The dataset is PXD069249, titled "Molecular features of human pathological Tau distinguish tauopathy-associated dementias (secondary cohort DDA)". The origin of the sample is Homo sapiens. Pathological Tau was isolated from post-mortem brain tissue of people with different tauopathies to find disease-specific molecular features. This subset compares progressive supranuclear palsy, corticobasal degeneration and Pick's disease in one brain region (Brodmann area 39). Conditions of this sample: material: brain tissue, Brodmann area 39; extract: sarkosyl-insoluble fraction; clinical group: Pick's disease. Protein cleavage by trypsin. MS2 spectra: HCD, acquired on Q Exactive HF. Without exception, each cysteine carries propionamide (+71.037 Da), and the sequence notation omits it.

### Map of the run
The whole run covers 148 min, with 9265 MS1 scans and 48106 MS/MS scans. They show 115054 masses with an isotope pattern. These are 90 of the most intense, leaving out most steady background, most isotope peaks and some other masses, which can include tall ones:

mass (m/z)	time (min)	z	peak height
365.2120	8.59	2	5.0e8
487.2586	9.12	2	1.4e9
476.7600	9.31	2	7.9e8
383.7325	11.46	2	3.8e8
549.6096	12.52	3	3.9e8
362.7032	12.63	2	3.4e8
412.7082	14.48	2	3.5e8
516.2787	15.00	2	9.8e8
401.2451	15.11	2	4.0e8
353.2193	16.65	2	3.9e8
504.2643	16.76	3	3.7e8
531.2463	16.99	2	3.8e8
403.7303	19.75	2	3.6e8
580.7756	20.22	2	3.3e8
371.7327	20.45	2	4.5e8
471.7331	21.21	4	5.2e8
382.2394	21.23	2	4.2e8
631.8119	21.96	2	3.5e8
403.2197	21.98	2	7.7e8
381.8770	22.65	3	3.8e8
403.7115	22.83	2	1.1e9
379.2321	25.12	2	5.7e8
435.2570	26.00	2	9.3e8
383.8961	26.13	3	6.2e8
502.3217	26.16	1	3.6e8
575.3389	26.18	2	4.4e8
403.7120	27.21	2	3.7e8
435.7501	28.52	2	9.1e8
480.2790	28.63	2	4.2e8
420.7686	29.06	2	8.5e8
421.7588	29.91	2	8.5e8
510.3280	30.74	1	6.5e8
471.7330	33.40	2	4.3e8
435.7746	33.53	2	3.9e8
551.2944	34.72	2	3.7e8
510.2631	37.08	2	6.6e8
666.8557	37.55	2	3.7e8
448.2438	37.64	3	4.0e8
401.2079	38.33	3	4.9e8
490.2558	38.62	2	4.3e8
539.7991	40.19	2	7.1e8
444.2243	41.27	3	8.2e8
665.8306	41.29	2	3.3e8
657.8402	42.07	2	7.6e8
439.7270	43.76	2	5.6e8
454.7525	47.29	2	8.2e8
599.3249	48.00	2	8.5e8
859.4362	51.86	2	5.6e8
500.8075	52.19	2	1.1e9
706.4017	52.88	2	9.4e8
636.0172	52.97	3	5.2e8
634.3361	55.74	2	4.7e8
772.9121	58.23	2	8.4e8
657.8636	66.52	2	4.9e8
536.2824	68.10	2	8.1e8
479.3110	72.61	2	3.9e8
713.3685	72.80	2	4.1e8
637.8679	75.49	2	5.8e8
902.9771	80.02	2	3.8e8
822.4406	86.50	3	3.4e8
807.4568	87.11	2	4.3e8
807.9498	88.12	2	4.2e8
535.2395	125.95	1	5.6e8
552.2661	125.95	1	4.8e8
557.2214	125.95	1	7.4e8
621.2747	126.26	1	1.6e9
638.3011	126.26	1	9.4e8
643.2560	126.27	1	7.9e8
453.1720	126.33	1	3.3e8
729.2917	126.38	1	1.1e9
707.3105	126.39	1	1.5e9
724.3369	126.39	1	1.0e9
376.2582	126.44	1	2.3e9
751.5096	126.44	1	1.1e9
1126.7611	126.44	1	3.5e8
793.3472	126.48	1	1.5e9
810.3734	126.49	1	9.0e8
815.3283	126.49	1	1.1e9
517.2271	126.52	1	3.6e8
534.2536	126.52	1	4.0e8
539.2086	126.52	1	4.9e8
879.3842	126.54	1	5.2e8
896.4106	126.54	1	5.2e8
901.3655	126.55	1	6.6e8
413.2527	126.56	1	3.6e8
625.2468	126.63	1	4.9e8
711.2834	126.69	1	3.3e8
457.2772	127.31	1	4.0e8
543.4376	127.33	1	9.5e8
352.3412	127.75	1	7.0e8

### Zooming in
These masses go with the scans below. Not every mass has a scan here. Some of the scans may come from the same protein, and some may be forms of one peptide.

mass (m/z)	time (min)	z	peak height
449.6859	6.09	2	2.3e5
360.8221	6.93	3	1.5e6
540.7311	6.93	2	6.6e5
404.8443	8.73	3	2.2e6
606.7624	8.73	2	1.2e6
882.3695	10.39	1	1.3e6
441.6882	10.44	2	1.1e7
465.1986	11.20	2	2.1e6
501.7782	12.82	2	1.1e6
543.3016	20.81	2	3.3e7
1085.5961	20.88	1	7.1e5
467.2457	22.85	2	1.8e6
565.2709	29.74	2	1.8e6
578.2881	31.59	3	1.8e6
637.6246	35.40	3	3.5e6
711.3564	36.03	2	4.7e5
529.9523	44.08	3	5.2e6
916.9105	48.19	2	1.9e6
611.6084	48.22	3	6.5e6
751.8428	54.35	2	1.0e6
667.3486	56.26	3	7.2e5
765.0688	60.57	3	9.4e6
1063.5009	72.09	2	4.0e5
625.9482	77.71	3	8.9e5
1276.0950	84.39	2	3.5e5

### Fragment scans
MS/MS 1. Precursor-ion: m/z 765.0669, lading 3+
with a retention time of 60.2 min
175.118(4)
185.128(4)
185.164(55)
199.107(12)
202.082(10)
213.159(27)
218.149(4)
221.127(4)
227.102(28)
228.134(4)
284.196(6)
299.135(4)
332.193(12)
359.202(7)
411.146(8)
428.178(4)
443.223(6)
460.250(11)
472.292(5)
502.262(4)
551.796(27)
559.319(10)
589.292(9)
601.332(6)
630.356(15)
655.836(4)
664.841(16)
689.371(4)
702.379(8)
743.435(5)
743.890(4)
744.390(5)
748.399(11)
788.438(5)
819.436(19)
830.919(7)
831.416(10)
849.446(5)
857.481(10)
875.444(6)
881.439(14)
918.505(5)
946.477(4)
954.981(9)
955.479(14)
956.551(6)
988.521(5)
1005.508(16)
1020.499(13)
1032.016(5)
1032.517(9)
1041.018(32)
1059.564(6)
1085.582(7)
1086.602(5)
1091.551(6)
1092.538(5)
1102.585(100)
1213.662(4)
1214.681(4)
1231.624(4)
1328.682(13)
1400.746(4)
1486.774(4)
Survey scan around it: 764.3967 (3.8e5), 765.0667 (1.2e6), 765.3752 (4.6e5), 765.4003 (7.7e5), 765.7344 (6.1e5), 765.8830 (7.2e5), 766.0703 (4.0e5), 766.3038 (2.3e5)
Interpretation: VIATFTCSGEKEVNLAVQNAK, probability 99%
Ions assigned:
175.118(4) (?)
185.128(4) (?)
185.164(55) (a2)
199.107(12) (?)
202.082(10) (?)
213.159(27) (b2)
218.149(4) (y2)
221.127(4) (?)
227.102(28) (?)
228.134(4) (?)
284.196(6) (b3)
299.135(4) (?)
332.193(12) (y3)
359.202(7) (?)
411.146(8) (?)
428.178(4) (?)
443.223(6) (y4-NH3)
460.250(11) (y4)
472.292(5) (?)
502.262(4) (?)
551.796(27) (?)
559.319(10) (y5)
589.292(9) (?)
601.332(6) (?)
630.356(15) (y6)
655.836(4) (?)
664.841(16) (?)
689.371(4) (?)
702.379(8) (?)
743.435(5) (y7)
743.890(4) (y14^2)
744.390(5) (y14^2+i)
748.399(11) (?)
788.438(5) (?)
819.436(19) (?)
830.919(7) (y15^2)
831.416(10) (y15^2+i)
849.446(5) (?)
857.481(10) (y8)
875.444(6) (?)
881.439(14) (y16^2)
918.505(5) (?)
946.477(4) (?)
954.981(9) (y17^2)
955.479(14) (y17^2+i)
956.551(6) (y9)
988.521(5) (?)
1005.508(16) (y18^2)
1020.499(13) (?)
1032.016(5) (y19-H2O^2)
1032.517(9) (y19-H2O^2+i)
1041.018(32) (y19^2)
1059.564(6) (?)
1085.582(7) (y10)
1086.602(5) (?)
1091.551(6) (?)
1092.538(5) (?)
1102.585(100) (?)
1213.662(4) (?)
1214.681(4) (?)
1231.624(4) (?)
1328.682(13) (?)
1400.746(4) (?)
1486.774(4) (y14)

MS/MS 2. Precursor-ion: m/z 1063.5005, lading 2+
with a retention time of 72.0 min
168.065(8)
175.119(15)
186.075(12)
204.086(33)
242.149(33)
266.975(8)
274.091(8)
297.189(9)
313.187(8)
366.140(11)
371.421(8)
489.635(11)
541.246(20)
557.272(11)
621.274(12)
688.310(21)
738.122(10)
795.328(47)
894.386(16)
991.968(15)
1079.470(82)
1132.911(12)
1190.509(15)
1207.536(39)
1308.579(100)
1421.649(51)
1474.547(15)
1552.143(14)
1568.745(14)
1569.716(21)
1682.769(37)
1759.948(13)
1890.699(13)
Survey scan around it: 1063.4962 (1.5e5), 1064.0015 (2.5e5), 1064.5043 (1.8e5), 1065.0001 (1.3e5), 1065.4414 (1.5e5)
Interpretation: GALMANFLTQGQVCCNGTR, probability 98%
Ions assigned:
168.065(8) (?)
175.119(15) (y1)
186.075(12) (?)
204.086(33) (?)
242.149(33) (b3)
266.975(8) (?)
274.091(8) (?)
297.189(9) (?)
313.187(8) (?)
366.140(11) (?)
371.421(8) (?)
489.635(11) (?)
541.246(20) (b6-NH3)
557.272(11) (?)
621.274(12) (y5)
688.310(21) (b7-NH3)
738.122(10) (?)
795.328(47) (y6)
894.386(16) (y7)
991.968(15) (?)
1079.470(82) (y9)
1132.911(12) (?)
1190.509(15) (y10-NH3)
1207.536(39) (y10)
1308.579(100) (y11)
1421.649(51) (y12)
1474.547(15) (?)
1552.143(14) (?)
1568.745(14) (y13)
1569.716(21) (?)
1682.769(37) (y14)
1759.948(13) (?)
1890.699(13) (?)

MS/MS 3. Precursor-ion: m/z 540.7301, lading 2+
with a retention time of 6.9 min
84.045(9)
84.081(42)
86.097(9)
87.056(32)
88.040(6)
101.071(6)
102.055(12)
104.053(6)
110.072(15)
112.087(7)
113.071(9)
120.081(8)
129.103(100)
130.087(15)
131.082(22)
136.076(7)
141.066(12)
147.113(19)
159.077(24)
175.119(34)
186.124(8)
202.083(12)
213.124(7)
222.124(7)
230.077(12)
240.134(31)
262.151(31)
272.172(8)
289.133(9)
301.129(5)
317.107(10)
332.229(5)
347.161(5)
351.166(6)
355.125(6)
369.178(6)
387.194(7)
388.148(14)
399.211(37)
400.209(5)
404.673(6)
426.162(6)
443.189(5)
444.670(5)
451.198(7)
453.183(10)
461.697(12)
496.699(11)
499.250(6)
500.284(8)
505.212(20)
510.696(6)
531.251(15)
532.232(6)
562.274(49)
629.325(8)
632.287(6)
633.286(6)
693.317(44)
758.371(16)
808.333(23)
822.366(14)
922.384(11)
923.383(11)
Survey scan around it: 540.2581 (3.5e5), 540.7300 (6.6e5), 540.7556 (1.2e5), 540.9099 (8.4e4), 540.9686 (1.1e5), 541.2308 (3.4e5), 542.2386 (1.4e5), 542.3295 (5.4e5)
Interpretation: ASNDMYHSR, probability 99%
Ions assigned:
84.045(9) (?)
84.081(42) (?)
86.097(9) (?)
87.056(32) (immonium N)
88.040(6) (immonium D)
101.071(6) (?)
102.055(12) (?)
104.053(6) (immonium M)
110.072(15) (immonium H)
112.087(7) (immonium R-NH3)
113.071(9) (?)
120.081(8) (?)
129.103(100) (?)
130.087(15) (?)
131.082(22) (a2)
136.076(7) (immonium Y)
141.066(12) (b2-H2O)
147.113(19) (?)
159.077(24) (b2)
175.119(34) (y1)
186.124(8) (?)
202.083(12) (SN internal)
213.124(7) (?)
222.124(7) (?)
230.077(12) (ND internal)
240.134(31) (?)
262.151(31) (y2)
272.172(8) (?)
289.133(9) (?)
301.129(5) (YH internal)
317.107(10) (SND internal)
332.229(5) (?)
347.161(5) (y5^2)
351.166(6) (?)
355.125(6) (?)
369.178(6) (?)
387.194(7) (?)
388.148(14) (b4)
399.211(37) (y3)
400.209(5) (?)
404.673(6) (y6^2)
426.162(6) (?)
443.189(5) (?)
444.670(5) (b8-H2O^2)
451.198(7) (?)
453.183(10) (y7-NH3^2)
461.697(12) (y7^2)
496.699(11) (y8-NH3^2)
499.250(6) (?)
500.284(8) (?)
505.212(20) (y8^2)
510.696(6) (?)
531.251(15) (?)
532.232(6) (?)
562.274(49) (y4)
629.325(8) (?)
632.287(6) (?)
633.286(6) (?)
693.317(44) (y5)
758.371(16) (?)
808.333(23) (?)
822.366(14) (?)
922.384(11) (y7)
923.383(11) (y7+i)

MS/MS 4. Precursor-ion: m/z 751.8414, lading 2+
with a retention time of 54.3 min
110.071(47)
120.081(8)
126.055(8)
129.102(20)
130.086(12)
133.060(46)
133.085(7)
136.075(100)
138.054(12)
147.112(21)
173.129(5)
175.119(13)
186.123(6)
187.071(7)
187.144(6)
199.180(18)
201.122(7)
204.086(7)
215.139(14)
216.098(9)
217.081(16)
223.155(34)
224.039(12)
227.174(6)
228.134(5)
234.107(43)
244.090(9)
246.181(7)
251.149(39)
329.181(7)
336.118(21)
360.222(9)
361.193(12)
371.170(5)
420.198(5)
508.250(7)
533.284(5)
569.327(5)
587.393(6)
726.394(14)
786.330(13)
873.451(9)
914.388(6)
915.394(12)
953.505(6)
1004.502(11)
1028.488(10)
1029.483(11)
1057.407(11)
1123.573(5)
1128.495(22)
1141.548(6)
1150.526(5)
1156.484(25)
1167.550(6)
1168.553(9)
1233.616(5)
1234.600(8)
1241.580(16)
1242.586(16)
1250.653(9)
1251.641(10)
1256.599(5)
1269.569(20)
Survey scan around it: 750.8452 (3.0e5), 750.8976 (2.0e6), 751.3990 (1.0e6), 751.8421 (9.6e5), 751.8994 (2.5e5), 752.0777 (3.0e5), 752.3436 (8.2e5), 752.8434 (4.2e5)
Interpretation: DGYYMRPCVLTN, probability 99%
Ions assigned:
110.071(47) (?)
120.081(8) (?)
126.055(8) (?)
129.102(20) (?)
130.086(12) (?)
133.060(46) (y1)
133.085(7) (?)
136.075(100) (immonium Y)
138.054(12) (?)
147.112(21) (?)
173.129(5) (?)
175.119(13) (?)
186.123(6) (?)
187.071(7) (?)
187.144(6) (?)
199.180(18) (?)
201.122(7) (?)
204.086(7) (?)
215.139(14) (?)
216.098(9) (y2-H2O)
217.081(16) (y2-NH3)
223.155(34) (?)
224.039(12) (?)
227.174(6) (?)
228.134(5) (?)
234.107(43) (y2)
244.090(9) (?)
246.181(7) (?)
251.149(39) (?)
329.181(7) (y3-H2O)
336.118(21) (b3)
360.222(9) (?)
361.193(12) (?)
371.170(5) (PCV internal)
420.198(5) (?)
508.250(7) (?)
533.284(5) (?)
569.327(5) (?)
587.393(6) (?)
726.394(14) (?)
786.330(13) (b6)
873.451(9) (y7)
914.388(6) (?)
915.394(12) (?)
953.505(6) (?)
1004.502(11) (y8)
1028.488(10) (?)
1029.483(11) (?)
1057.407(11) (b8)
1123.573(5) (?)
1128.495(22) (a9)
1141.548(6) (?)
1150.526(5) (y9-NH3)
1156.484(25) (b9)
1167.550(6) (y9)
1168.553(9) (?)
1233.616(5) (?)
1234.600(8) (?)
1241.580(16) (a10)
1242.586(16) (a10+i)
1250.653(9) (?)
1251.641(10) (?)
1256.599(5) (?)
1269.569(20) (b10)

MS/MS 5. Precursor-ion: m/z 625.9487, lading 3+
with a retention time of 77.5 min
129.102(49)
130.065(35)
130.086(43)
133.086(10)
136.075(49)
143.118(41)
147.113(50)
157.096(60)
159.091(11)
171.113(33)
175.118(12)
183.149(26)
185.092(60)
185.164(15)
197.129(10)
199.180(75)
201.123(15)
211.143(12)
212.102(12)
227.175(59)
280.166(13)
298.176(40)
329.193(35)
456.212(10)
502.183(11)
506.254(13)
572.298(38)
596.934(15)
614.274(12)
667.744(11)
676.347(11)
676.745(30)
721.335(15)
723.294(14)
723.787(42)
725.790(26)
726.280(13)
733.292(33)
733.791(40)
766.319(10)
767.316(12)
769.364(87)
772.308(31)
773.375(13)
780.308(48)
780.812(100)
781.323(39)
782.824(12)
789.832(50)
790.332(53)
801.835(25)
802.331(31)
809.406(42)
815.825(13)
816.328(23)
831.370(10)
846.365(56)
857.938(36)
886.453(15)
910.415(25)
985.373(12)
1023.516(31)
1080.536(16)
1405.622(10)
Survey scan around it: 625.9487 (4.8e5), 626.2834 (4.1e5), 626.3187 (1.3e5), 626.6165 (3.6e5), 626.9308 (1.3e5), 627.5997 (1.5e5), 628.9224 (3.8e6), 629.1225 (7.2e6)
Interpretation: SPLIIFSDCDMNNAVK with a calcium ion in place of two protons (+37.947 Da); the site is not settled, probability 40%
Ions assigned:
129.102(49) (y1-H2O)
130.065(35) (?)
130.086(43) (y1-NH3)
133.086(10) (?)
136.075(49) (?)
143.118(41) (?)
147.113(50) (y1)
157.096(60) (a2)
159.091(11) (?)
171.113(33) (?)
175.118(12) (?)
183.149(26) (?)
185.092(60) (b2)
185.164(15) (?)
197.129(10) (?)
199.180(75) (?)
201.123(15) (?)
211.143(12) (?)
212.102(12) (?)
227.175(59) (?)
280.166(13) (b3-H2O)
298.176(40) (b3)
329.193(35) (?)
456.212(10) (?)
502.183(11) (y8^2)
506.254(13) (?)
572.298(38) (?)
596.934(15) (y15^3)
614.274(12) (?)
667.744(11) (y11-H2O^2)
676.347(11) (y6)
676.745(30) (y11^2)
721.335(15) (?)
723.294(14) (?)
723.787(42) (?)
725.790(26) (?)
726.280(13) (?)
733.292(33) (y12^2)
733.791(40) (y12^2+i)
766.319(10) (?)
767.316(12) (?)
769.364(87) (?)
772.308(31) (?)
773.375(13) (?)
780.308(48) (?)
780.812(100) (?)
781.323(39) (y13-NH3^2)
782.824(12) (?)
789.832(50) (y13^2)
790.332(53) (y13^2+i)
801.835(25) (?)
802.331(31) (?)
809.406(42) (?)
815.825(13) (?)
816.328(23) (?)
831.370(10) (?)
846.365(56) (y14^2)
857.938(36) (?)
886.453(15) (?)
910.415(25) (?)
985.373(12) (?)
1023.516(31) (?)
1080.536(16) (?)
1405.622(10) (?)

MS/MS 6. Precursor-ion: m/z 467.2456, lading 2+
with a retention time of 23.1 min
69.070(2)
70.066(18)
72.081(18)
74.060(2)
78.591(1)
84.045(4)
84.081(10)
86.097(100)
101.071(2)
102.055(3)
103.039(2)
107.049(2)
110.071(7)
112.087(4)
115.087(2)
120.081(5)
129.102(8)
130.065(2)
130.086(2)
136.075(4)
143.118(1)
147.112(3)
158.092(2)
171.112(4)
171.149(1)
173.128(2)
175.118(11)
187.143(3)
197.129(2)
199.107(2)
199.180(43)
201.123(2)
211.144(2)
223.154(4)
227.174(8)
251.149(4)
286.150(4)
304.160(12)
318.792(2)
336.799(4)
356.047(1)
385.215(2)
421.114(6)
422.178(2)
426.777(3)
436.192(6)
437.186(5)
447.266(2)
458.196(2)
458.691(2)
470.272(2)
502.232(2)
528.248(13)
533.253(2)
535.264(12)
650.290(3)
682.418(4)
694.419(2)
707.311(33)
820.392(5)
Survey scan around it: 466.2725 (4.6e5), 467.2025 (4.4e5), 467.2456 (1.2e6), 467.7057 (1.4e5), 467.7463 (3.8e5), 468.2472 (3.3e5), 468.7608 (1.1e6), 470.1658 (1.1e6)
Interpretation: LLGDVSCR, probability 99%
Ions assigned:
69.070(2) (?)
70.066(18) (?)
72.081(18) (immonium V)
74.060(2) (?)
78.591(1) (?)
84.045(4) (?)
84.081(10) (?)
86.097(100) (immonium L/I)
101.071(2) (?)
102.055(3) (?)
103.039(2) (?)
107.049(2) (?)
110.071(7) (?)
112.087(4) (immonium R-NH3)
115.087(2) (?)
120.081(5) (?)
129.102(8) (?)
130.065(2) (?)
130.086(2) (?)
136.075(4) (?)
143.118(1) (LG-CO internal)
147.112(3) (?)
158.092(2) (y1-NH3)
171.112(4) (LG internal)
171.149(1) (?)
173.128(2) (?)
175.118(11) (y1)
187.143(3) (?)
197.129(2) (?)
199.107(2) (?)
199.180(43) (a2)
201.123(2) (?)
211.144(2) (?)
223.154(4) (?)
227.174(8) (b2)
251.149(4) (?)
286.150(4) (?)
304.160(12) (?)
318.792(2) (?)
336.799(4) (?)
356.047(1) (?)
385.215(2) (?)
421.114(6) (?)
422.178(2) (?)
426.777(3) (?)
436.192(6) (y3)
437.186(5) (?)
447.266(2) (?)
458.196(2) (?)
458.691(2) (?)
470.272(2) (?)
502.232(2) (?)
528.248(13) (?)
533.253(2) (?)
535.264(12) (y4)
650.290(3) (y5)
682.418(4) (?)
694.419(2) (?)
707.311(33) (y6)
820.392(5) (y7)

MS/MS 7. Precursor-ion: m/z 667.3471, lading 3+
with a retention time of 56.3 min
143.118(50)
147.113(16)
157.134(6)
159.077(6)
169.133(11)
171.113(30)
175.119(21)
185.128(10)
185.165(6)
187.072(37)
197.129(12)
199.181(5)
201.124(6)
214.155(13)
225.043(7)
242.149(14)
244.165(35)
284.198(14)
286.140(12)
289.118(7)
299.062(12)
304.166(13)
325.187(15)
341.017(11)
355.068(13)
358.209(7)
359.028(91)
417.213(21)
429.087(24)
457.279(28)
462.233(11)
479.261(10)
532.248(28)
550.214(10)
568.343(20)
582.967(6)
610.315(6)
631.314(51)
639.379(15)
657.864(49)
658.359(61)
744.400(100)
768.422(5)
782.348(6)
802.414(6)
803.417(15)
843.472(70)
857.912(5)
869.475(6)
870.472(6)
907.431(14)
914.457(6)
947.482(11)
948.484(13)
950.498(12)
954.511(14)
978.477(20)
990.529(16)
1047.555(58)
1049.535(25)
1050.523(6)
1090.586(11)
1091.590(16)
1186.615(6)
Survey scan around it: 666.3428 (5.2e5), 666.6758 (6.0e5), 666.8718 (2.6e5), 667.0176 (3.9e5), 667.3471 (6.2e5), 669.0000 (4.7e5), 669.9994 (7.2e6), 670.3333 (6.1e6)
Interpretation: none found

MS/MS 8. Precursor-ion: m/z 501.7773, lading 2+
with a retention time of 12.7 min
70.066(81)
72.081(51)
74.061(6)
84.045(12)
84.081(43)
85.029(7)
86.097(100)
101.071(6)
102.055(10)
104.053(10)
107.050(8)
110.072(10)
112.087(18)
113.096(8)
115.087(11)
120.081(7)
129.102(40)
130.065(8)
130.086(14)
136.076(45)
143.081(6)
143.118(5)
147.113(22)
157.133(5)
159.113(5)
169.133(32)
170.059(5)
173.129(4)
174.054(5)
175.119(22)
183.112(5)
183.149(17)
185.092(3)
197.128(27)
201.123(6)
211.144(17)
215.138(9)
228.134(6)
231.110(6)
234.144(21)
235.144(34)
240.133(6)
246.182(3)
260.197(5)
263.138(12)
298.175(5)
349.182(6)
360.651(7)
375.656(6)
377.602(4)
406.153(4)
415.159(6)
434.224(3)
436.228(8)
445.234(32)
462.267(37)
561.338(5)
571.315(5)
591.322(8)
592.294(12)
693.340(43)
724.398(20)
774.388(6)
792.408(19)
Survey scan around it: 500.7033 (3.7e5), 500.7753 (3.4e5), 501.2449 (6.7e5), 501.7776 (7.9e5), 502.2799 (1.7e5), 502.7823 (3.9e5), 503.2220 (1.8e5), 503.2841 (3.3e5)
Interpretation: LPVTGTAESK, probability 99%
Ions assigned:
70.066(81) (immonium P)
72.081(51) (immonium V)
74.061(6) (immonium T)
84.045(12) (immonium E-H2O)
84.081(43) (immonium K-NH3)
85.029(7) (?)
86.097(100) (immonium L/I)
101.071(6) (?)
102.055(10) (immonium E)
104.053(10) (?)
107.050(8) (?)
110.072(10) (?)
112.087(18) (?)
113.096(8) (?)
115.087(11) (?)
120.081(7) (?)
129.102(40) (y1-H2O)
130.065(8) (?)
130.086(14) (y1-NH3)
136.076(45) (?)
143.081(6) (?)
143.118(5) (?)
147.113(22) (y1)
157.133(5) (?)
159.113(5) (?)
169.133(32) (PV-CO internal)
170.059(5) (?)
173.129(4) (VT-CO internal)
174.054(5) (?)
175.119(22) (?)
183.112(5) (VT-H2O internal)
183.149(17) (a2)
185.092(3) (?)
197.128(27) (PV internal)
201.123(6) (VT internal)
211.144(17) (b2)
215.138(9) (?)
228.134(6) (?)
231.110(6) (?)
234.144(21) (y2)
235.144(34) (?)
240.133(6) (?)
246.182(3) (?)
260.197(5) (?)
263.138(12) (?)
298.175(5) (PVT internal)
349.182(6) (?)
360.651(7) (?)
375.656(6) (?)
377.602(4) (?)
406.153(4) (?)
415.159(6) (?)
434.224(3) (y4)
436.228(8) (y9-H2O^2)
445.234(32) (y9^2)
462.267(37) (?)
561.338(5) (?)
571.315(5) (?)
591.322(8) (?)
592.294(12) (y6)
693.340(43) (y7)
724.398(20) (?)
774.388(6) (?)
792.408(19) (y8)

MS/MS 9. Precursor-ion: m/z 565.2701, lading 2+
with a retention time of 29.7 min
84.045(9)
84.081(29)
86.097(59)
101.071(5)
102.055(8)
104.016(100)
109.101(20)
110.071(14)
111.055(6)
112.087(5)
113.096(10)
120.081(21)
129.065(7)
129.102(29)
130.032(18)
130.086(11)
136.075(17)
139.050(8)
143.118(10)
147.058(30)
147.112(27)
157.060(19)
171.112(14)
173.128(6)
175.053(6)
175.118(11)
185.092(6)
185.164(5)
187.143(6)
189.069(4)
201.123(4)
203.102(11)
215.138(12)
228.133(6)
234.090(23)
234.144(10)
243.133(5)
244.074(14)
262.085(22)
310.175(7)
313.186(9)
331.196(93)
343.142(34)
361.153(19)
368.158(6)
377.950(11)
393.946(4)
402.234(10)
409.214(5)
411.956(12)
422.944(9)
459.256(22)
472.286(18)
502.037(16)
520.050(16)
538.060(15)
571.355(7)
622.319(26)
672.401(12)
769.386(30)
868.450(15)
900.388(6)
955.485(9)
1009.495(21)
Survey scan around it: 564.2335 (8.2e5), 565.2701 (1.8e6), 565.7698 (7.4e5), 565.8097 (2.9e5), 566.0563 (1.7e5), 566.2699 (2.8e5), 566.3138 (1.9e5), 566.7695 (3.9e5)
Interpretation: CSVFYGAPSK, probability 99%
Ions assigned:
84.045(9) (?)
84.081(29) (immonium K-NH3)
86.097(59) (?)
101.071(5) (GA-CO internal)
102.055(8) (?)
104.016(100) (?)
109.101(20) (?)
110.071(14) (?)
111.055(6) (?)
112.087(5) (?)
113.096(10) (?)
120.081(21) (immonium F)
129.065(7) (GA internal)
129.102(29) (y1-H2O)
130.032(18) (?)
130.086(11) (y1-NH3)
136.075(17) (immonium Y)
139.050(8) (?)
143.118(10) (?)
147.058(30) (a1)
147.112(27) (y1)
157.060(19) (?)
171.112(14) (?)
173.128(6) (?)
175.053(6) (?)
175.118(11) (?)
185.092(6) (PS internal)
185.164(5) (?)
187.143(6) (?)
189.069(4) (?)
201.123(4) (?)
203.102(11) (?)
215.138(12) (?)
228.133(6) (?)
234.090(23) (a2)
234.144(10) (y2)
243.133(5) (?)
244.074(14) (b2-H2O)
262.085(22) (b2)
310.175(7) (?)
313.186(9) (y3-H2O)
331.196(93) (y3)
343.142(34) (b3-H2O)
361.153(19) (b3)
368.158(6) (FYG internal)
377.950(11) (?)
393.946(4) (?)
402.234(10) (y4)
409.214(5) (?)
411.956(12) (?)
422.944(9) (?)
459.256(22) (y5)
472.286(18) (?)
502.037(16) (?)
520.050(16) (?)
538.060(15) (?)
571.355(7) (?)
622.319(26) (y6)
672.401(12) (?)
769.386(30) (y7)
868.450(15) (y8)
900.388(6) (?)
955.485(9) (y9)
1009.495(21) (?)

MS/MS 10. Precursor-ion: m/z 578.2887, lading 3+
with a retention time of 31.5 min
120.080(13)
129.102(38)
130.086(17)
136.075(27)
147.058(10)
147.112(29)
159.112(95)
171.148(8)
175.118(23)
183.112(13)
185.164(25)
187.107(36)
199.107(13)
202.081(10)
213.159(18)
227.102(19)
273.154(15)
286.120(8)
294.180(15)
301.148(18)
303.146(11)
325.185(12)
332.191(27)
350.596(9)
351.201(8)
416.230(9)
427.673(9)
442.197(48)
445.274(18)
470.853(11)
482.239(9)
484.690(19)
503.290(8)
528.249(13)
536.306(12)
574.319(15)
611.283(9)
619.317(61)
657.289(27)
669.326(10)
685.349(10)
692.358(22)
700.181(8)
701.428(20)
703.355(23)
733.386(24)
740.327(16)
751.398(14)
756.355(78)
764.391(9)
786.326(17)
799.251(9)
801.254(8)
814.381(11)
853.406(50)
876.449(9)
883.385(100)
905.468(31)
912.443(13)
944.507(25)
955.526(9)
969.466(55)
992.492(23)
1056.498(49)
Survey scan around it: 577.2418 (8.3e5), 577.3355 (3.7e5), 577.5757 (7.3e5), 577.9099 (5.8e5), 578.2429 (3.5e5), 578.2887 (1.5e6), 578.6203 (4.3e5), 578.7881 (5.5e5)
Interpretation: IPEPVQSVPEEESHR, probability 99%
Ions assigned:
120.080(13) (?)
129.102(38) (?)
130.086(17) (?)
136.075(27) (?)
147.058(10) (?)
147.112(29) (?)
159.112(95) (?)
171.148(8) (?)
175.118(23) (y1)
183.112(13) (?)
185.164(25) (?)
187.107(36) (?)
199.107(13) (?)
202.081(10) (?)
213.159(18) (?)
227.102(19) (?)
273.154(15) (?)
286.120(8) (?)
294.180(15) (?)
301.148(18) (?)
303.146(11) (?)
325.185(12) (?)
332.191(27) (?)
350.596(9) (?)
351.201(8) (?)
416.230(9) (?)
427.673(9) (?)
442.197(48) (y7^2)
445.274(18) (?)
470.853(11) (?)
482.239(9) (?)
484.690(19) (?)
503.290(8) (?)
528.249(13) (y4)
536.306(12) (b5)
574.319(15) (?)
611.283(9) (?)
619.317(61) (?)
657.289(27) (y5)
669.326(10) (?)
685.349(10) (?)
692.358(22) (?)
700.181(8) (?)
701.428(20) (?)
703.355(23) (?)
733.386(24) (b7-H2O)
740.327(16) (?)
751.398(14) (b7)
756.355(78) (?)
764.391(9) (?)
786.326(17) (y6)
799.251(9) (?)
801.254(8) (?)
814.381(11) (?)
853.406(50) (?)
876.449(9) (?)
883.385(100) (y7)
905.468(31) (?)
912.443(13) (?)
944.507(25) (?)
955.526(9) (?)
969.466(55) (?)
992.492(23) (?)
1056.498(49) (?)
Further peaks fit a co-eluting peptide: CKLEEMGFK, charge 2, m/z 578.28; its peaks: y1 147.112, y2 294.180, b2 303.146, y3 351.201, b3 416.230, y4 482.239, y5 611.283, y6 740.327, y7 853.406

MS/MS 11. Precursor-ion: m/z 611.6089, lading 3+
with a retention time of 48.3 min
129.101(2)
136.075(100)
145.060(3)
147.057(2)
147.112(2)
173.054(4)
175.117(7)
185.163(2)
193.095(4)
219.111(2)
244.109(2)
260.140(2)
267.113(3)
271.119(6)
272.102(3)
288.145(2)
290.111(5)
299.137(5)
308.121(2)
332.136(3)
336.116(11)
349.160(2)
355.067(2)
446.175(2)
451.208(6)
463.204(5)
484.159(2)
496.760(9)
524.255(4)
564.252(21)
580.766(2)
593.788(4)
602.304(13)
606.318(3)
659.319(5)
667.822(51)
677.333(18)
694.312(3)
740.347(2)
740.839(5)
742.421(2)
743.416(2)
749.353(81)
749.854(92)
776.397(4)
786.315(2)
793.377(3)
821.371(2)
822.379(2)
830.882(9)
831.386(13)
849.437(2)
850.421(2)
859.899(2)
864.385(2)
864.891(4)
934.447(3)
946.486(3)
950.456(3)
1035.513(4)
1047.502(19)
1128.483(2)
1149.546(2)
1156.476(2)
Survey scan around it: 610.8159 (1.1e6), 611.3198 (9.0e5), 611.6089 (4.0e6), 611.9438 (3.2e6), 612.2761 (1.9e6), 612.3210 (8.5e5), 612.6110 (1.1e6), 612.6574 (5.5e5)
Compared with scan 4, this peptide measures about 330.14 Da heavier. Shared peaks include that scan's b3, b6 and b9. Moved by the same mass: scan 4's y1 to 463.204 (y3 here), y2 to 564.252 (y4 here).
Interpretation: DGYYMRPCVLTNCR, probability 90%
Ions assigned:
129.101(2) (?)
136.075(100) (immonium Y)
145.060(3) (a2)
147.057(2) (?)
147.112(2) (?)
173.054(4) (b2)
175.117(7) (y1)
185.163(2) (?)
193.095(4) (?)
219.111(2) (?)
244.109(2) (PC-CO internal)
260.140(2) (?)
267.113(3) (?)
271.119(6) (?)
272.102(3) (PC internal)
288.145(2) (MR internal)
290.111(5) (?)
299.137(5) (?)
308.121(2) (a3)
332.136(3) (y2-NH3)
336.116(11) (b3)
349.160(2) (y2)
355.067(2) (?)
446.175(2) (y3-NH3)
451.208(6) (YMR internal)
463.204(5) (y3)
484.159(2) (?)
496.760(9) (?)
524.255(4) (y8^2)
564.252(21) (y4)
580.766(2) (?)
593.788(4) (y9-NH3^2)
602.304(13) (y9^2)
606.318(3) (?)
659.319(5) (y5-H2O)
667.822(51) (y10^2)
677.333(18) (y5)
694.312(3) (?)
740.347(2) (y11-H2O^2)
740.839(5) (y11-NH3^2)
742.421(2) (?)
743.416(2) (?)
749.353(81) (y11^2)
749.854(92) (y11^2+i)
776.397(4) (y6)
786.315(2) (b6)
793.377(3) (?)
821.371(2) (?)
822.379(2) (y12-NH3^2)
830.882(9) (y12^2)
831.386(13) (y12^2+i)
849.437(2) (?)
850.421(2) (?)
859.899(2) (?)
864.385(2) (?)
864.891(4) (?)
934.447(3) (?)
946.486(3) (?)
950.456(3) (y7)
1035.513(4) (?)
1047.502(19) (y8)
1128.483(2) (a9)
1149.546(2) (?)
1156.476(2) (b9)

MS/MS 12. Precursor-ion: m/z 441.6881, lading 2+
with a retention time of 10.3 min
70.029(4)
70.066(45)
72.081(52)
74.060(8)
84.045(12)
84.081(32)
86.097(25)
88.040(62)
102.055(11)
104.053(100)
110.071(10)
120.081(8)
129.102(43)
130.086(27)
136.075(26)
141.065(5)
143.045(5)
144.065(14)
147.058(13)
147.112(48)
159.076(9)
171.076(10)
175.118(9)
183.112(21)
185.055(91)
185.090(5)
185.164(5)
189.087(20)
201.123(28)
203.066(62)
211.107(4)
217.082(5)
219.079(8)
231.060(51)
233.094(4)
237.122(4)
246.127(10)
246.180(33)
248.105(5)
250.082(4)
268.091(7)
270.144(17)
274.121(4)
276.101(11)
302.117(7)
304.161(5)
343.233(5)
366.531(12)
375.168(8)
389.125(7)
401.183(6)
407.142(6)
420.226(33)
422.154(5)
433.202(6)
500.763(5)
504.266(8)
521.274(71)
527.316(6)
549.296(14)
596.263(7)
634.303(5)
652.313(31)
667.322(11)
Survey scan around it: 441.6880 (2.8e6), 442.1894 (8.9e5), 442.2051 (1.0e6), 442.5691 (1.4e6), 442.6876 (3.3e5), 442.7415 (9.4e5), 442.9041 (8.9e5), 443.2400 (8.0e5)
Interpretation: DDMTCVK, probability 99%
Ions assigned:
70.029(4) (?)
70.066(45) (?)
72.081(52) (immonium V)
74.060(8) (immonium T)
84.045(12) (?)
84.081(32) (immonium K-NH3)
86.097(25) (?)
88.040(62) (a1)
102.055(11) (?)
104.053(100) (immonium M)
110.071(10) (?)
120.081(8) (?)
129.102(43) (y1-H2O)
130.086(27) (y1-NH3)
136.075(26) (?)
141.065(5) (?)
143.045(5) (?)
144.065(14) (?)
147.058(13) (?)
147.112(48) (y1)
159.076(9) (?)
171.076(10) (?)
175.118(9) (?)
183.112(21) (?)
185.055(91) (?)
185.090(5) (?)
185.164(5) (?)
189.087(20) (?)
201.123(28) (?)
203.066(62) (a2)
211.107(4) (?)
217.082(5) (?)
219.079(8) (?)
231.060(51) (b2)
233.094(4) (MT internal)
237.122(4) (?)
246.127(10) (CV-CO internal)
246.180(33) (y2)
248.105(5) (TC-CO internal)
250.082(4) (?)
268.091(7) (?)
270.144(17) (?)
274.121(4) (CV internal)
276.101(11) (TC internal)
302.117(7) (?)
304.161(5) (?)
343.233(5) (?)
366.531(12) (?)
375.168(8) (y6-H2O^2)
389.125(7) (?)
401.183(6) (?)
407.142(6) (MTC internal)
420.226(33) (y3)
422.154(5) (?)
433.202(6) (?)
500.763(5) (?)
504.266(8) (?)
521.274(71) (y4)
527.316(6) (?)
549.296(14) (?)
596.263(7) (?)
634.303(5) (y5-H2O)
652.313(31) (y5)
667.322(11) (?)

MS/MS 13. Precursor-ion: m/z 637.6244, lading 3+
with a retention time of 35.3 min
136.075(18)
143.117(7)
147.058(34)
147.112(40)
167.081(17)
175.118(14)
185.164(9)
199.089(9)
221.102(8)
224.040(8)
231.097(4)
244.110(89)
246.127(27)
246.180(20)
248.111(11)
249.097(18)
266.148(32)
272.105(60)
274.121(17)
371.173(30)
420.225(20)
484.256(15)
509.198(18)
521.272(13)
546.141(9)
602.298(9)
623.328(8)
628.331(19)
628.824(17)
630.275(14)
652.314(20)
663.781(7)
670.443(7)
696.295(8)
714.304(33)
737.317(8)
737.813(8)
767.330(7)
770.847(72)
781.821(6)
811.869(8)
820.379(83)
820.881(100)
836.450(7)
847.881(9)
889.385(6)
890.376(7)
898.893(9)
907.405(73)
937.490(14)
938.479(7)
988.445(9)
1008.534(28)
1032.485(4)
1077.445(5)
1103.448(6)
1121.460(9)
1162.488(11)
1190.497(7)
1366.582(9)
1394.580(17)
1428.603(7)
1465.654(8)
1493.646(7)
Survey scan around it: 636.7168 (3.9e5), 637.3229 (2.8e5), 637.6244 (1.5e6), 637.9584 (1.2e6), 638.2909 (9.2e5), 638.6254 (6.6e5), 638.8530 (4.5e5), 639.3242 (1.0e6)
Relative to scan 12, the neutral mass is about 1028.49 Da heavier. Recurring here: scan 12's y1, y2, y3, y4 and y5.
Interpretation: PCVLTNCRDDMTCVK, probability 99%
Ions assigned:
136.075(18) (?)
143.117(7) (?)
147.058(34) (?)
147.112(40) (y1)
167.081(17) (?)
175.118(14) (?)
185.164(9) (?)
199.089(9) (?)
221.102(8) (?)
224.040(8) (?)
231.097(4) (?)
244.110(89) (a2)
246.127(27) (CV-CO internal)
246.180(20) (y2)
248.111(11) (?)
249.097(18) (?)
266.148(32) (?)
272.105(60) (b2)
274.121(17) (CV internal)
371.173(30) (b3)
420.225(20) (y3)
484.256(15) (b4)
509.198(18) (?)
521.272(13) (y4)
546.141(9) (?)
602.298(9) (?)
623.328(8) (?)
628.331(19) (?)
628.824(17) (?)
630.275(14) (b10^2)
652.314(20) (y5)
663.781(7) (y10^2)
670.443(7) (?)
696.295(8) (?)
714.304(33) (y11^2)
737.317(8) (b12-H2O^2)
737.813(8) (b12-NH3^2)
767.330(7) (?)
770.847(72) (y12^2)
781.821(6) (?)
811.869(8) (y13-NH3^2)
820.379(83) (y13^2)
820.881(100) (y13^2+i)
836.450(7) (?)
847.881(9) (?)
889.385(6) (?)
890.376(7) (?)
898.893(9) (y14-NH3^2)
907.405(73) (y14^2)
937.490(14) (?)
938.479(7) (?)
988.445(9) (?)
1008.534(28) (?)
1032.485(4) (?)
1077.445(5) (?)
1103.448(6) (?)
1121.460(9) (?)
1162.488(11) (?)
1190.497(7) (?)
1366.582(9) (?)
1394.580(17) (?)
1428.603(7) (?)
1465.654(8) (?)
1493.646(7) (?)

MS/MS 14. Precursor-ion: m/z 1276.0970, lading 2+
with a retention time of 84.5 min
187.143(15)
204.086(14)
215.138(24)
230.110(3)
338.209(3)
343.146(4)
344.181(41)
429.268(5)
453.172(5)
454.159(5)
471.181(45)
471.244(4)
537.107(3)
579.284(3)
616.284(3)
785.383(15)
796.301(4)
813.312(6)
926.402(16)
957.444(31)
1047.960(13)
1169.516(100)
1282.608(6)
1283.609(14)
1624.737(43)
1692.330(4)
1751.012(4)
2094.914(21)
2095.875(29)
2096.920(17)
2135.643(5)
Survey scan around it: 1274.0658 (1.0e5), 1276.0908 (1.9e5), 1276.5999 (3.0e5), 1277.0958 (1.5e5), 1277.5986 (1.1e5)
Interpretation: TLEIPGNSDPNMIPDGDFNSYVR, probability 90%
Ions assigned:
187.143(15) (a2)
204.086(14) (?)
215.138(24) (b2)
230.110(3) (?)
338.209(3) (?)
343.146(4) (?)
344.181(41) (b3)
429.268(5) (?)
453.172(5) (?)
454.159(5) (?)
471.181(45) (PGNSD internal)
471.244(4) (?)
537.107(3) (?)
579.284(3) (?)
616.284(3) (?)
785.383(15) (y6)
796.301(4) (?)
813.312(6) (?)
926.402(16) (?)
957.444(31) (y8)
1047.960(13) (y19^2)
1169.516(100) (y10)
1282.608(6) (y11)
1283.609(14) (?)
1624.737(43) (y14)
1692.330(4) (?)
1751.012(4) (?)
2094.914(21) (y19)
2095.875(29) (?)
2096.920(17) (b20-H2O)
2135.643(5) (?)

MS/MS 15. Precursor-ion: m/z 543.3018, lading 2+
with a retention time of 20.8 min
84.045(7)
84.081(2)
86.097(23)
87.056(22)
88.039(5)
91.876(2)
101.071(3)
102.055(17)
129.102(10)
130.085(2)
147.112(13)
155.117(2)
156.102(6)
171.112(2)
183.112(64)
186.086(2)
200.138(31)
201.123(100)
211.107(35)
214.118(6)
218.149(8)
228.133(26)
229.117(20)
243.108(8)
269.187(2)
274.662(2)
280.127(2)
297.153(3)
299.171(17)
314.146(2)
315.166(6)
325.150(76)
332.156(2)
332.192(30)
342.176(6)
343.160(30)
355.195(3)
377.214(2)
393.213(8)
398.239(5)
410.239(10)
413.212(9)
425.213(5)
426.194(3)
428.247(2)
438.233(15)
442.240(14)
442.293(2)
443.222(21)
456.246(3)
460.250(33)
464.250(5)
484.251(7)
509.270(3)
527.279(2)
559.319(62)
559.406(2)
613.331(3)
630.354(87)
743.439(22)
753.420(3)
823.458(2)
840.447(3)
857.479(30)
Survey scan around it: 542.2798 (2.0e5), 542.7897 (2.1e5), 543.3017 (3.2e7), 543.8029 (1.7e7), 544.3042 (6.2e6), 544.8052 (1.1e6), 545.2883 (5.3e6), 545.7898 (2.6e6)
Against scan 1, the neutral mass is about 1207.59 Da lighter. Shared peaks include scan 1's y2, y3, y4, y5, y6, y7 and y8.
Interpretation: EVNLAVQNAK, probability 99%
Ions assigned:
84.045(7) (immonium E-H2O)
84.081(2) (immonium K-NH3)
86.097(23) (immonium L/I)
87.056(22) (immonium N)
88.039(5) (?)
91.876(2) (?)
101.071(3) (immonium Q)
102.055(17) (a1)
129.102(10) (y1-H2O)
130.085(2) (y1-NH3)
147.112(13) (y1)
155.117(2) (?)
156.102(6) (?)
171.112(2) (AV internal)
183.112(64) (?)
186.086(2) (NA internal)
200.138(31) (y2-H2O)
201.123(100) (a2)
211.107(35) (b2-H2O)
214.118(6) (VN internal)
218.149(8) (y2)
228.133(26) (NL internal)
229.117(20) (b2)
243.108(8) (QN internal)
269.187(2) (?)
274.662(2) (?)
280.127(2) (?)
297.153(3) (?)
299.171(17) (NLA internal)
314.146(2) (QNA internal)
315.166(6) (a3)
325.150(76) (b3-H2O)
332.156(2) (?)
332.192(30) (y3)
342.176(6) (VQN internal)
343.160(30) (b3)
355.195(3) (?)
377.214(2) (?)
393.213(8) (?)
398.239(5) (VNLA internal)
410.239(10) (?)
413.212(9) (AVQN internal)
425.213(5) (?)
426.194(3) (?)
428.247(2) (a4)
438.233(15) (b4-H2O)
442.240(14) (y4-H2O)
442.293(2) (?)
443.222(21) (y4-NH3)
456.246(3) (b4)
460.250(33) (y4)
464.250(5) (?)
484.251(7) (?)
509.270(3) (b5-H2O)
527.279(2) (b5)
559.319(62) (y5)
559.406(2) (?)
613.331(3) (y6-NH3)
630.354(87) (y6)
743.439(22) (y7)
753.420(3) (?)
823.458(2) (?)
840.447(3) (y8-NH3)
857.479(30) (y8)

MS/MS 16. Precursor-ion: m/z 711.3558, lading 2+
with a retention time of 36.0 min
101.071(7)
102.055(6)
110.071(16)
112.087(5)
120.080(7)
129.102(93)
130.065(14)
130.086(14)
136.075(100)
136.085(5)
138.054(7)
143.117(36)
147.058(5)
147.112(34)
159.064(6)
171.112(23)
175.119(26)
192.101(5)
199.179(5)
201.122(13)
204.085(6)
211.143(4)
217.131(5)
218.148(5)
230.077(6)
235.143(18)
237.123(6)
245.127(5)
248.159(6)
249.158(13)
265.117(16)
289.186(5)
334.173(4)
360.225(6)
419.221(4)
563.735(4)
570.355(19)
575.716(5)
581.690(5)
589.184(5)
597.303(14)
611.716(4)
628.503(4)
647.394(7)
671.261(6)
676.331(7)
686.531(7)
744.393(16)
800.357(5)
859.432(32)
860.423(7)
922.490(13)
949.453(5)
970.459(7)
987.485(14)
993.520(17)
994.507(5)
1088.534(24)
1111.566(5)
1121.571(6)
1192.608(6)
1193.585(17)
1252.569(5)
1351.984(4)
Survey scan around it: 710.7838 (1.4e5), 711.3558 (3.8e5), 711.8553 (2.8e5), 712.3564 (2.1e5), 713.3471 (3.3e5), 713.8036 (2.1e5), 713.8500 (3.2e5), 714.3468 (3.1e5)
Interpretation: AVYTQDCPLAAAK, probability 99%
Ions assigned:
101.071(7) (immonium Q)
102.055(6) (?)
110.071(16) (?)
112.087(5) (?)
120.080(7) (?)
129.102(93) (y1-H2O)
130.065(14) (?)
130.086(14) (y1-NH3)
136.075(100) (immonium Y)
136.085(5) (?)
138.054(7) (?)
143.117(36) (a2)
147.058(5) (?)
147.112(34) (y1)
159.064(6) (?)
171.112(23) (b2)
175.119(26) (?)
192.101(5) (?)
199.179(5) (?)
201.122(13) (y2-NH3)
204.085(6) (?)
211.143(4) (PL internal)
217.131(5) (?)
218.148(5) (y2)
230.077(6) (?)
235.143(18) (?)
237.123(6) (YT-CO internal)
245.127(5) (?)
248.159(6) (?)
249.158(13) (?)
265.117(16) (YT internal)
289.186(5) (y3)
334.173(4) (b3)
360.225(6) (y4)
419.221(4) (?)
563.735(4) (?)
570.355(19) (y6)
575.716(5) (?)
581.690(5) (?)
589.184(5) (?)
597.303(14) (?)
611.716(4) (?)
628.503(4) (?)
647.394(7) (?)
671.261(6) (?)
676.331(7) (?)
686.531(7) (?)
744.393(16) (y7)
800.357(5) (?)
859.432(32) (y8)
860.423(7) (?)
922.490(13) (?)
949.453(5) (?)
970.459(7) (y9-NH3)
987.485(14) (y9)
993.520(17) (?)
994.507(5) (?)
1088.534(24) (y10)
1111.566(5) (?)
1121.571(6) (?)
1192.608(6) (?)
1193.585(17) (?)
1252.569(5) (?)
1351.984(4) (?)

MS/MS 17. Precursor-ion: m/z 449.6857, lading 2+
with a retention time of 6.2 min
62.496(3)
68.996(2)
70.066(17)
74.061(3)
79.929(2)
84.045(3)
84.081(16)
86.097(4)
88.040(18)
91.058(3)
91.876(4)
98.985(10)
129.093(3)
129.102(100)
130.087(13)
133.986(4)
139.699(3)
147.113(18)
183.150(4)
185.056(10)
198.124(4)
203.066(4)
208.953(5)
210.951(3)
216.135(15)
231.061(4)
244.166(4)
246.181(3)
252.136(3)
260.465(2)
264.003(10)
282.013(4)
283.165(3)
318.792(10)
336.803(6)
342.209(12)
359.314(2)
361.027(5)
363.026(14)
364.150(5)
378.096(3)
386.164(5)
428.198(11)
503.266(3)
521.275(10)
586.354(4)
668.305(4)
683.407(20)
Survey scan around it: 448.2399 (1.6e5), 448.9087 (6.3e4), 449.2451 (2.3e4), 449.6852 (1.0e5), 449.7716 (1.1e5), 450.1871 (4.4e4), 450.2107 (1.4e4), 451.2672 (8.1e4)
Compared with scan 12, the neutral mass is about 16.00 Da heavier. The peaks in common include that scan's b2, y1, y2 and y4. Moved by the same mass: scan 12's y5 to 668.305.
Interpretation: DDM(ox)TCVK, probability 99%
Ions assigned:
62.496(3) (?)
68.996(2) (?)
70.066(17) (?)
74.061(3) (immonium T)
79.929(2) (?)
84.045(3) (?)
84.081(16) (immonium K-NH3)
86.097(4) (?)
88.040(18) (a1)
91.058(3) (?)
91.876(4) (?)
98.985(10) (?)
129.093(3) (?)
129.102(100) (y1-H2O)
130.087(13) (y1-NH3)
133.986(4) (?)
139.699(3) (?)
147.113(18) (y1)
183.150(4) (?)
185.056(10) (?)
198.124(4) (?)
203.066(4) (a2)
208.953(5) (?)
210.951(3) (?)
216.135(15) (?)
231.061(4) (b2)
244.166(4) (?)
246.181(3) (y2)
252.136(3) (y4-H2O^2)
260.465(2) (?)
264.003(10) (?)
282.013(4) (?)
283.165(3) (?)
318.792(10) (?)
336.803(6) (?)
342.209(12) (?)
359.314(2) (?)
361.027(5) (?)
363.026(14) (?)
364.150(5) (?)
378.096(3) (b3)
386.164(5) (?)
428.198(11) (?)
503.266(3) (y4-H2O)
521.275(10) (y4)
586.354(4) (?)
668.305(4) (y5)
683.407(20) (?)

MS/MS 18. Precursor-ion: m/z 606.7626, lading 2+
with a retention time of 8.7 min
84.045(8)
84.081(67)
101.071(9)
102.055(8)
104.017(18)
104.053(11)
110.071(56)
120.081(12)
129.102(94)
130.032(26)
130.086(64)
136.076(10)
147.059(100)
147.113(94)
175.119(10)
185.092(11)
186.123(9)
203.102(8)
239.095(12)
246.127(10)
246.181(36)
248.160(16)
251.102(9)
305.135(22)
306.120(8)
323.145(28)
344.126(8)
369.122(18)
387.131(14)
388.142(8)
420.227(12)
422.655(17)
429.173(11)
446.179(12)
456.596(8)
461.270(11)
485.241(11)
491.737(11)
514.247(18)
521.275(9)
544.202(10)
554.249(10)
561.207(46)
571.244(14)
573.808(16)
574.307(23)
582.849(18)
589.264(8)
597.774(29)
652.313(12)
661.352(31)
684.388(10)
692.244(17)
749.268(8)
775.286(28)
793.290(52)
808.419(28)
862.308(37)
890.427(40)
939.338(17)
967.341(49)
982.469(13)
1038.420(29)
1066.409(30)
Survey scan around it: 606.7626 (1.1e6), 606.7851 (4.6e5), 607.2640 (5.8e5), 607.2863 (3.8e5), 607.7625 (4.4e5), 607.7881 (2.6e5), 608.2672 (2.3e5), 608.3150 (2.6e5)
Against scan 12, this peptide measures about 330.15 Da heavier. Shared peaks include that scan's y1, y2, y3, y4 and y5. Moved by the same mass: scan 12's b2 to 561.207 (b4 here).
Interpretation: CRDDMTCVK, probability 99%
Ions assigned:
84.045(8) (?)
84.081(67) (immonium K-NH3)
101.071(9) (?)
102.055(8) (?)
104.017(18) (?)
104.053(11) (immonium M)
110.071(56) (?)
120.081(12) (?)
129.102(94) (y1-H2O)
130.032(26) (?)
130.086(64) (y1-NH3)
136.076(10) (?)
147.059(100) (a1)
147.113(94) (y1)
175.119(10) (?)
185.092(11) (?)
186.123(9) (?)
203.102(8) (?)
239.095(12) (?)
246.127(10) (?)
246.181(36) (y2)
248.160(16) (?)
251.102(9) (?)
305.135(22) (?)
306.120(8) (?)
323.145(28) (?)
344.126(8) (?)
369.122(18) (?)
387.131(14) (?)
388.142(8) (b6-H2O^2)
420.227(12) (y3)
422.655(17) (?)
429.173(11) (?)
446.179(12) (b3)
456.596(8) (?)
461.270(11) (?)
485.241(11) (?)
491.737(11) (?)
514.247(18) (?)
521.275(9) (y4)
544.202(10) (?)
554.249(10) (?)
561.207(46) (b4)
571.244(14) (?)
573.808(16) (?)
574.307(23) (?)
582.849(18) (?)
589.264(8) (?)
597.774(29) (?)
652.313(12) (y5)
661.352(31) (?)
684.388(10) (?)
692.244(17) (b5)
749.268(8) (?)
775.286(28) (b6-H2O)
793.290(52) (b6)
808.419(28) (?)
862.308(37) (?)
890.427(40) (?)
939.338(17) (?)
967.341(49) (b7)
982.469(13) (?)
1038.420(29) (a8)
1066.409(30) (b8)

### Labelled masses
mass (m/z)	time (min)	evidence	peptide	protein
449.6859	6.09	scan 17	DDM(ox)TCVK	ALDH9A1
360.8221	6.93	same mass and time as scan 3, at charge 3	ASNDMYHSR	CST3
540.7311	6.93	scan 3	ASNDMYHSR	CST3
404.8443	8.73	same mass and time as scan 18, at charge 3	CRDDMTCVK	ALDH9A1
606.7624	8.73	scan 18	CRDDMTCVK	ALDH9A1
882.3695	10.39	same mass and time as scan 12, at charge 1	DDMTCVK	ALDH9A1
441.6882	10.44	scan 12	DDMTCVK	ALDH9A1
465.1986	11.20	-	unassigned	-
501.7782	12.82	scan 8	LPVTGTAESK	ANK2
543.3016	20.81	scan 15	EVNLAVQNAK	ALDH9A1
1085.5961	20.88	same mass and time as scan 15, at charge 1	EVNLAVQNAK	ALDH9A1
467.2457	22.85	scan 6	LLGDVSCR	GPR37L1
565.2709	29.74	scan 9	CSVFYGAPSK	C4B (or a close relative)
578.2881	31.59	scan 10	IPEPVQSVPEEESHR	ANK2
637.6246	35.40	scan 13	PCVLTNCRDDMTCVK	ALDH9A1
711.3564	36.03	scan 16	AVYTQDCPLAAAK	AARS1
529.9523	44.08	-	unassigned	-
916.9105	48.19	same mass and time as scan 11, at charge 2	DGYYMRPCVLTNCR	ALDH9A1
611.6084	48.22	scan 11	DGYYMRPCVLTNCR	ALDH9A1
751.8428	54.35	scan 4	DGYYMRPCVLTN	ALDH9A1
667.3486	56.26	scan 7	unassigned	-
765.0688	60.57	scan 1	VIATFTCSGEKEVNLAVQNAK	ALDH9A1
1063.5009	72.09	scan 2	GALMANFLTQGQVCCNGTR	ALDH9A1
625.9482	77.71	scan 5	SPLIIFSDCDMNNAVK with a calcium ion in place of two protons (+37.947 Da); the site is not settled (only a guess)	ALDH9A1, if the peptide is right
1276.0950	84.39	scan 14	TLEIPGNSDPNMIPDGDFNSYVR	C4B (or a close relative)

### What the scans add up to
- Scans 1, 2, 4, 11, 12, 13, 15, 17 and 18: 8 peptides of 4-trimethylaminobutyraldehyde dehydrogenase (ALDH9A1, P49189). These scans cover residues 39-59, 275-293 and 369-389 of its 494 residues. Scan 5 may belong here too.
- Scans 8 and 10: 2 peptides of Ankyrin-2 (ANK2, Q01484). These scans cover residues 2056-2065 and 2092-2106 of its 3957 residues.
- Scans 9 and 14: 2 peptides of Complement C4-B (C4B, P0C0L5). These scans cover residues 957-979 and 1566-1575 of its 1744 residues. Each could also come from a close relative.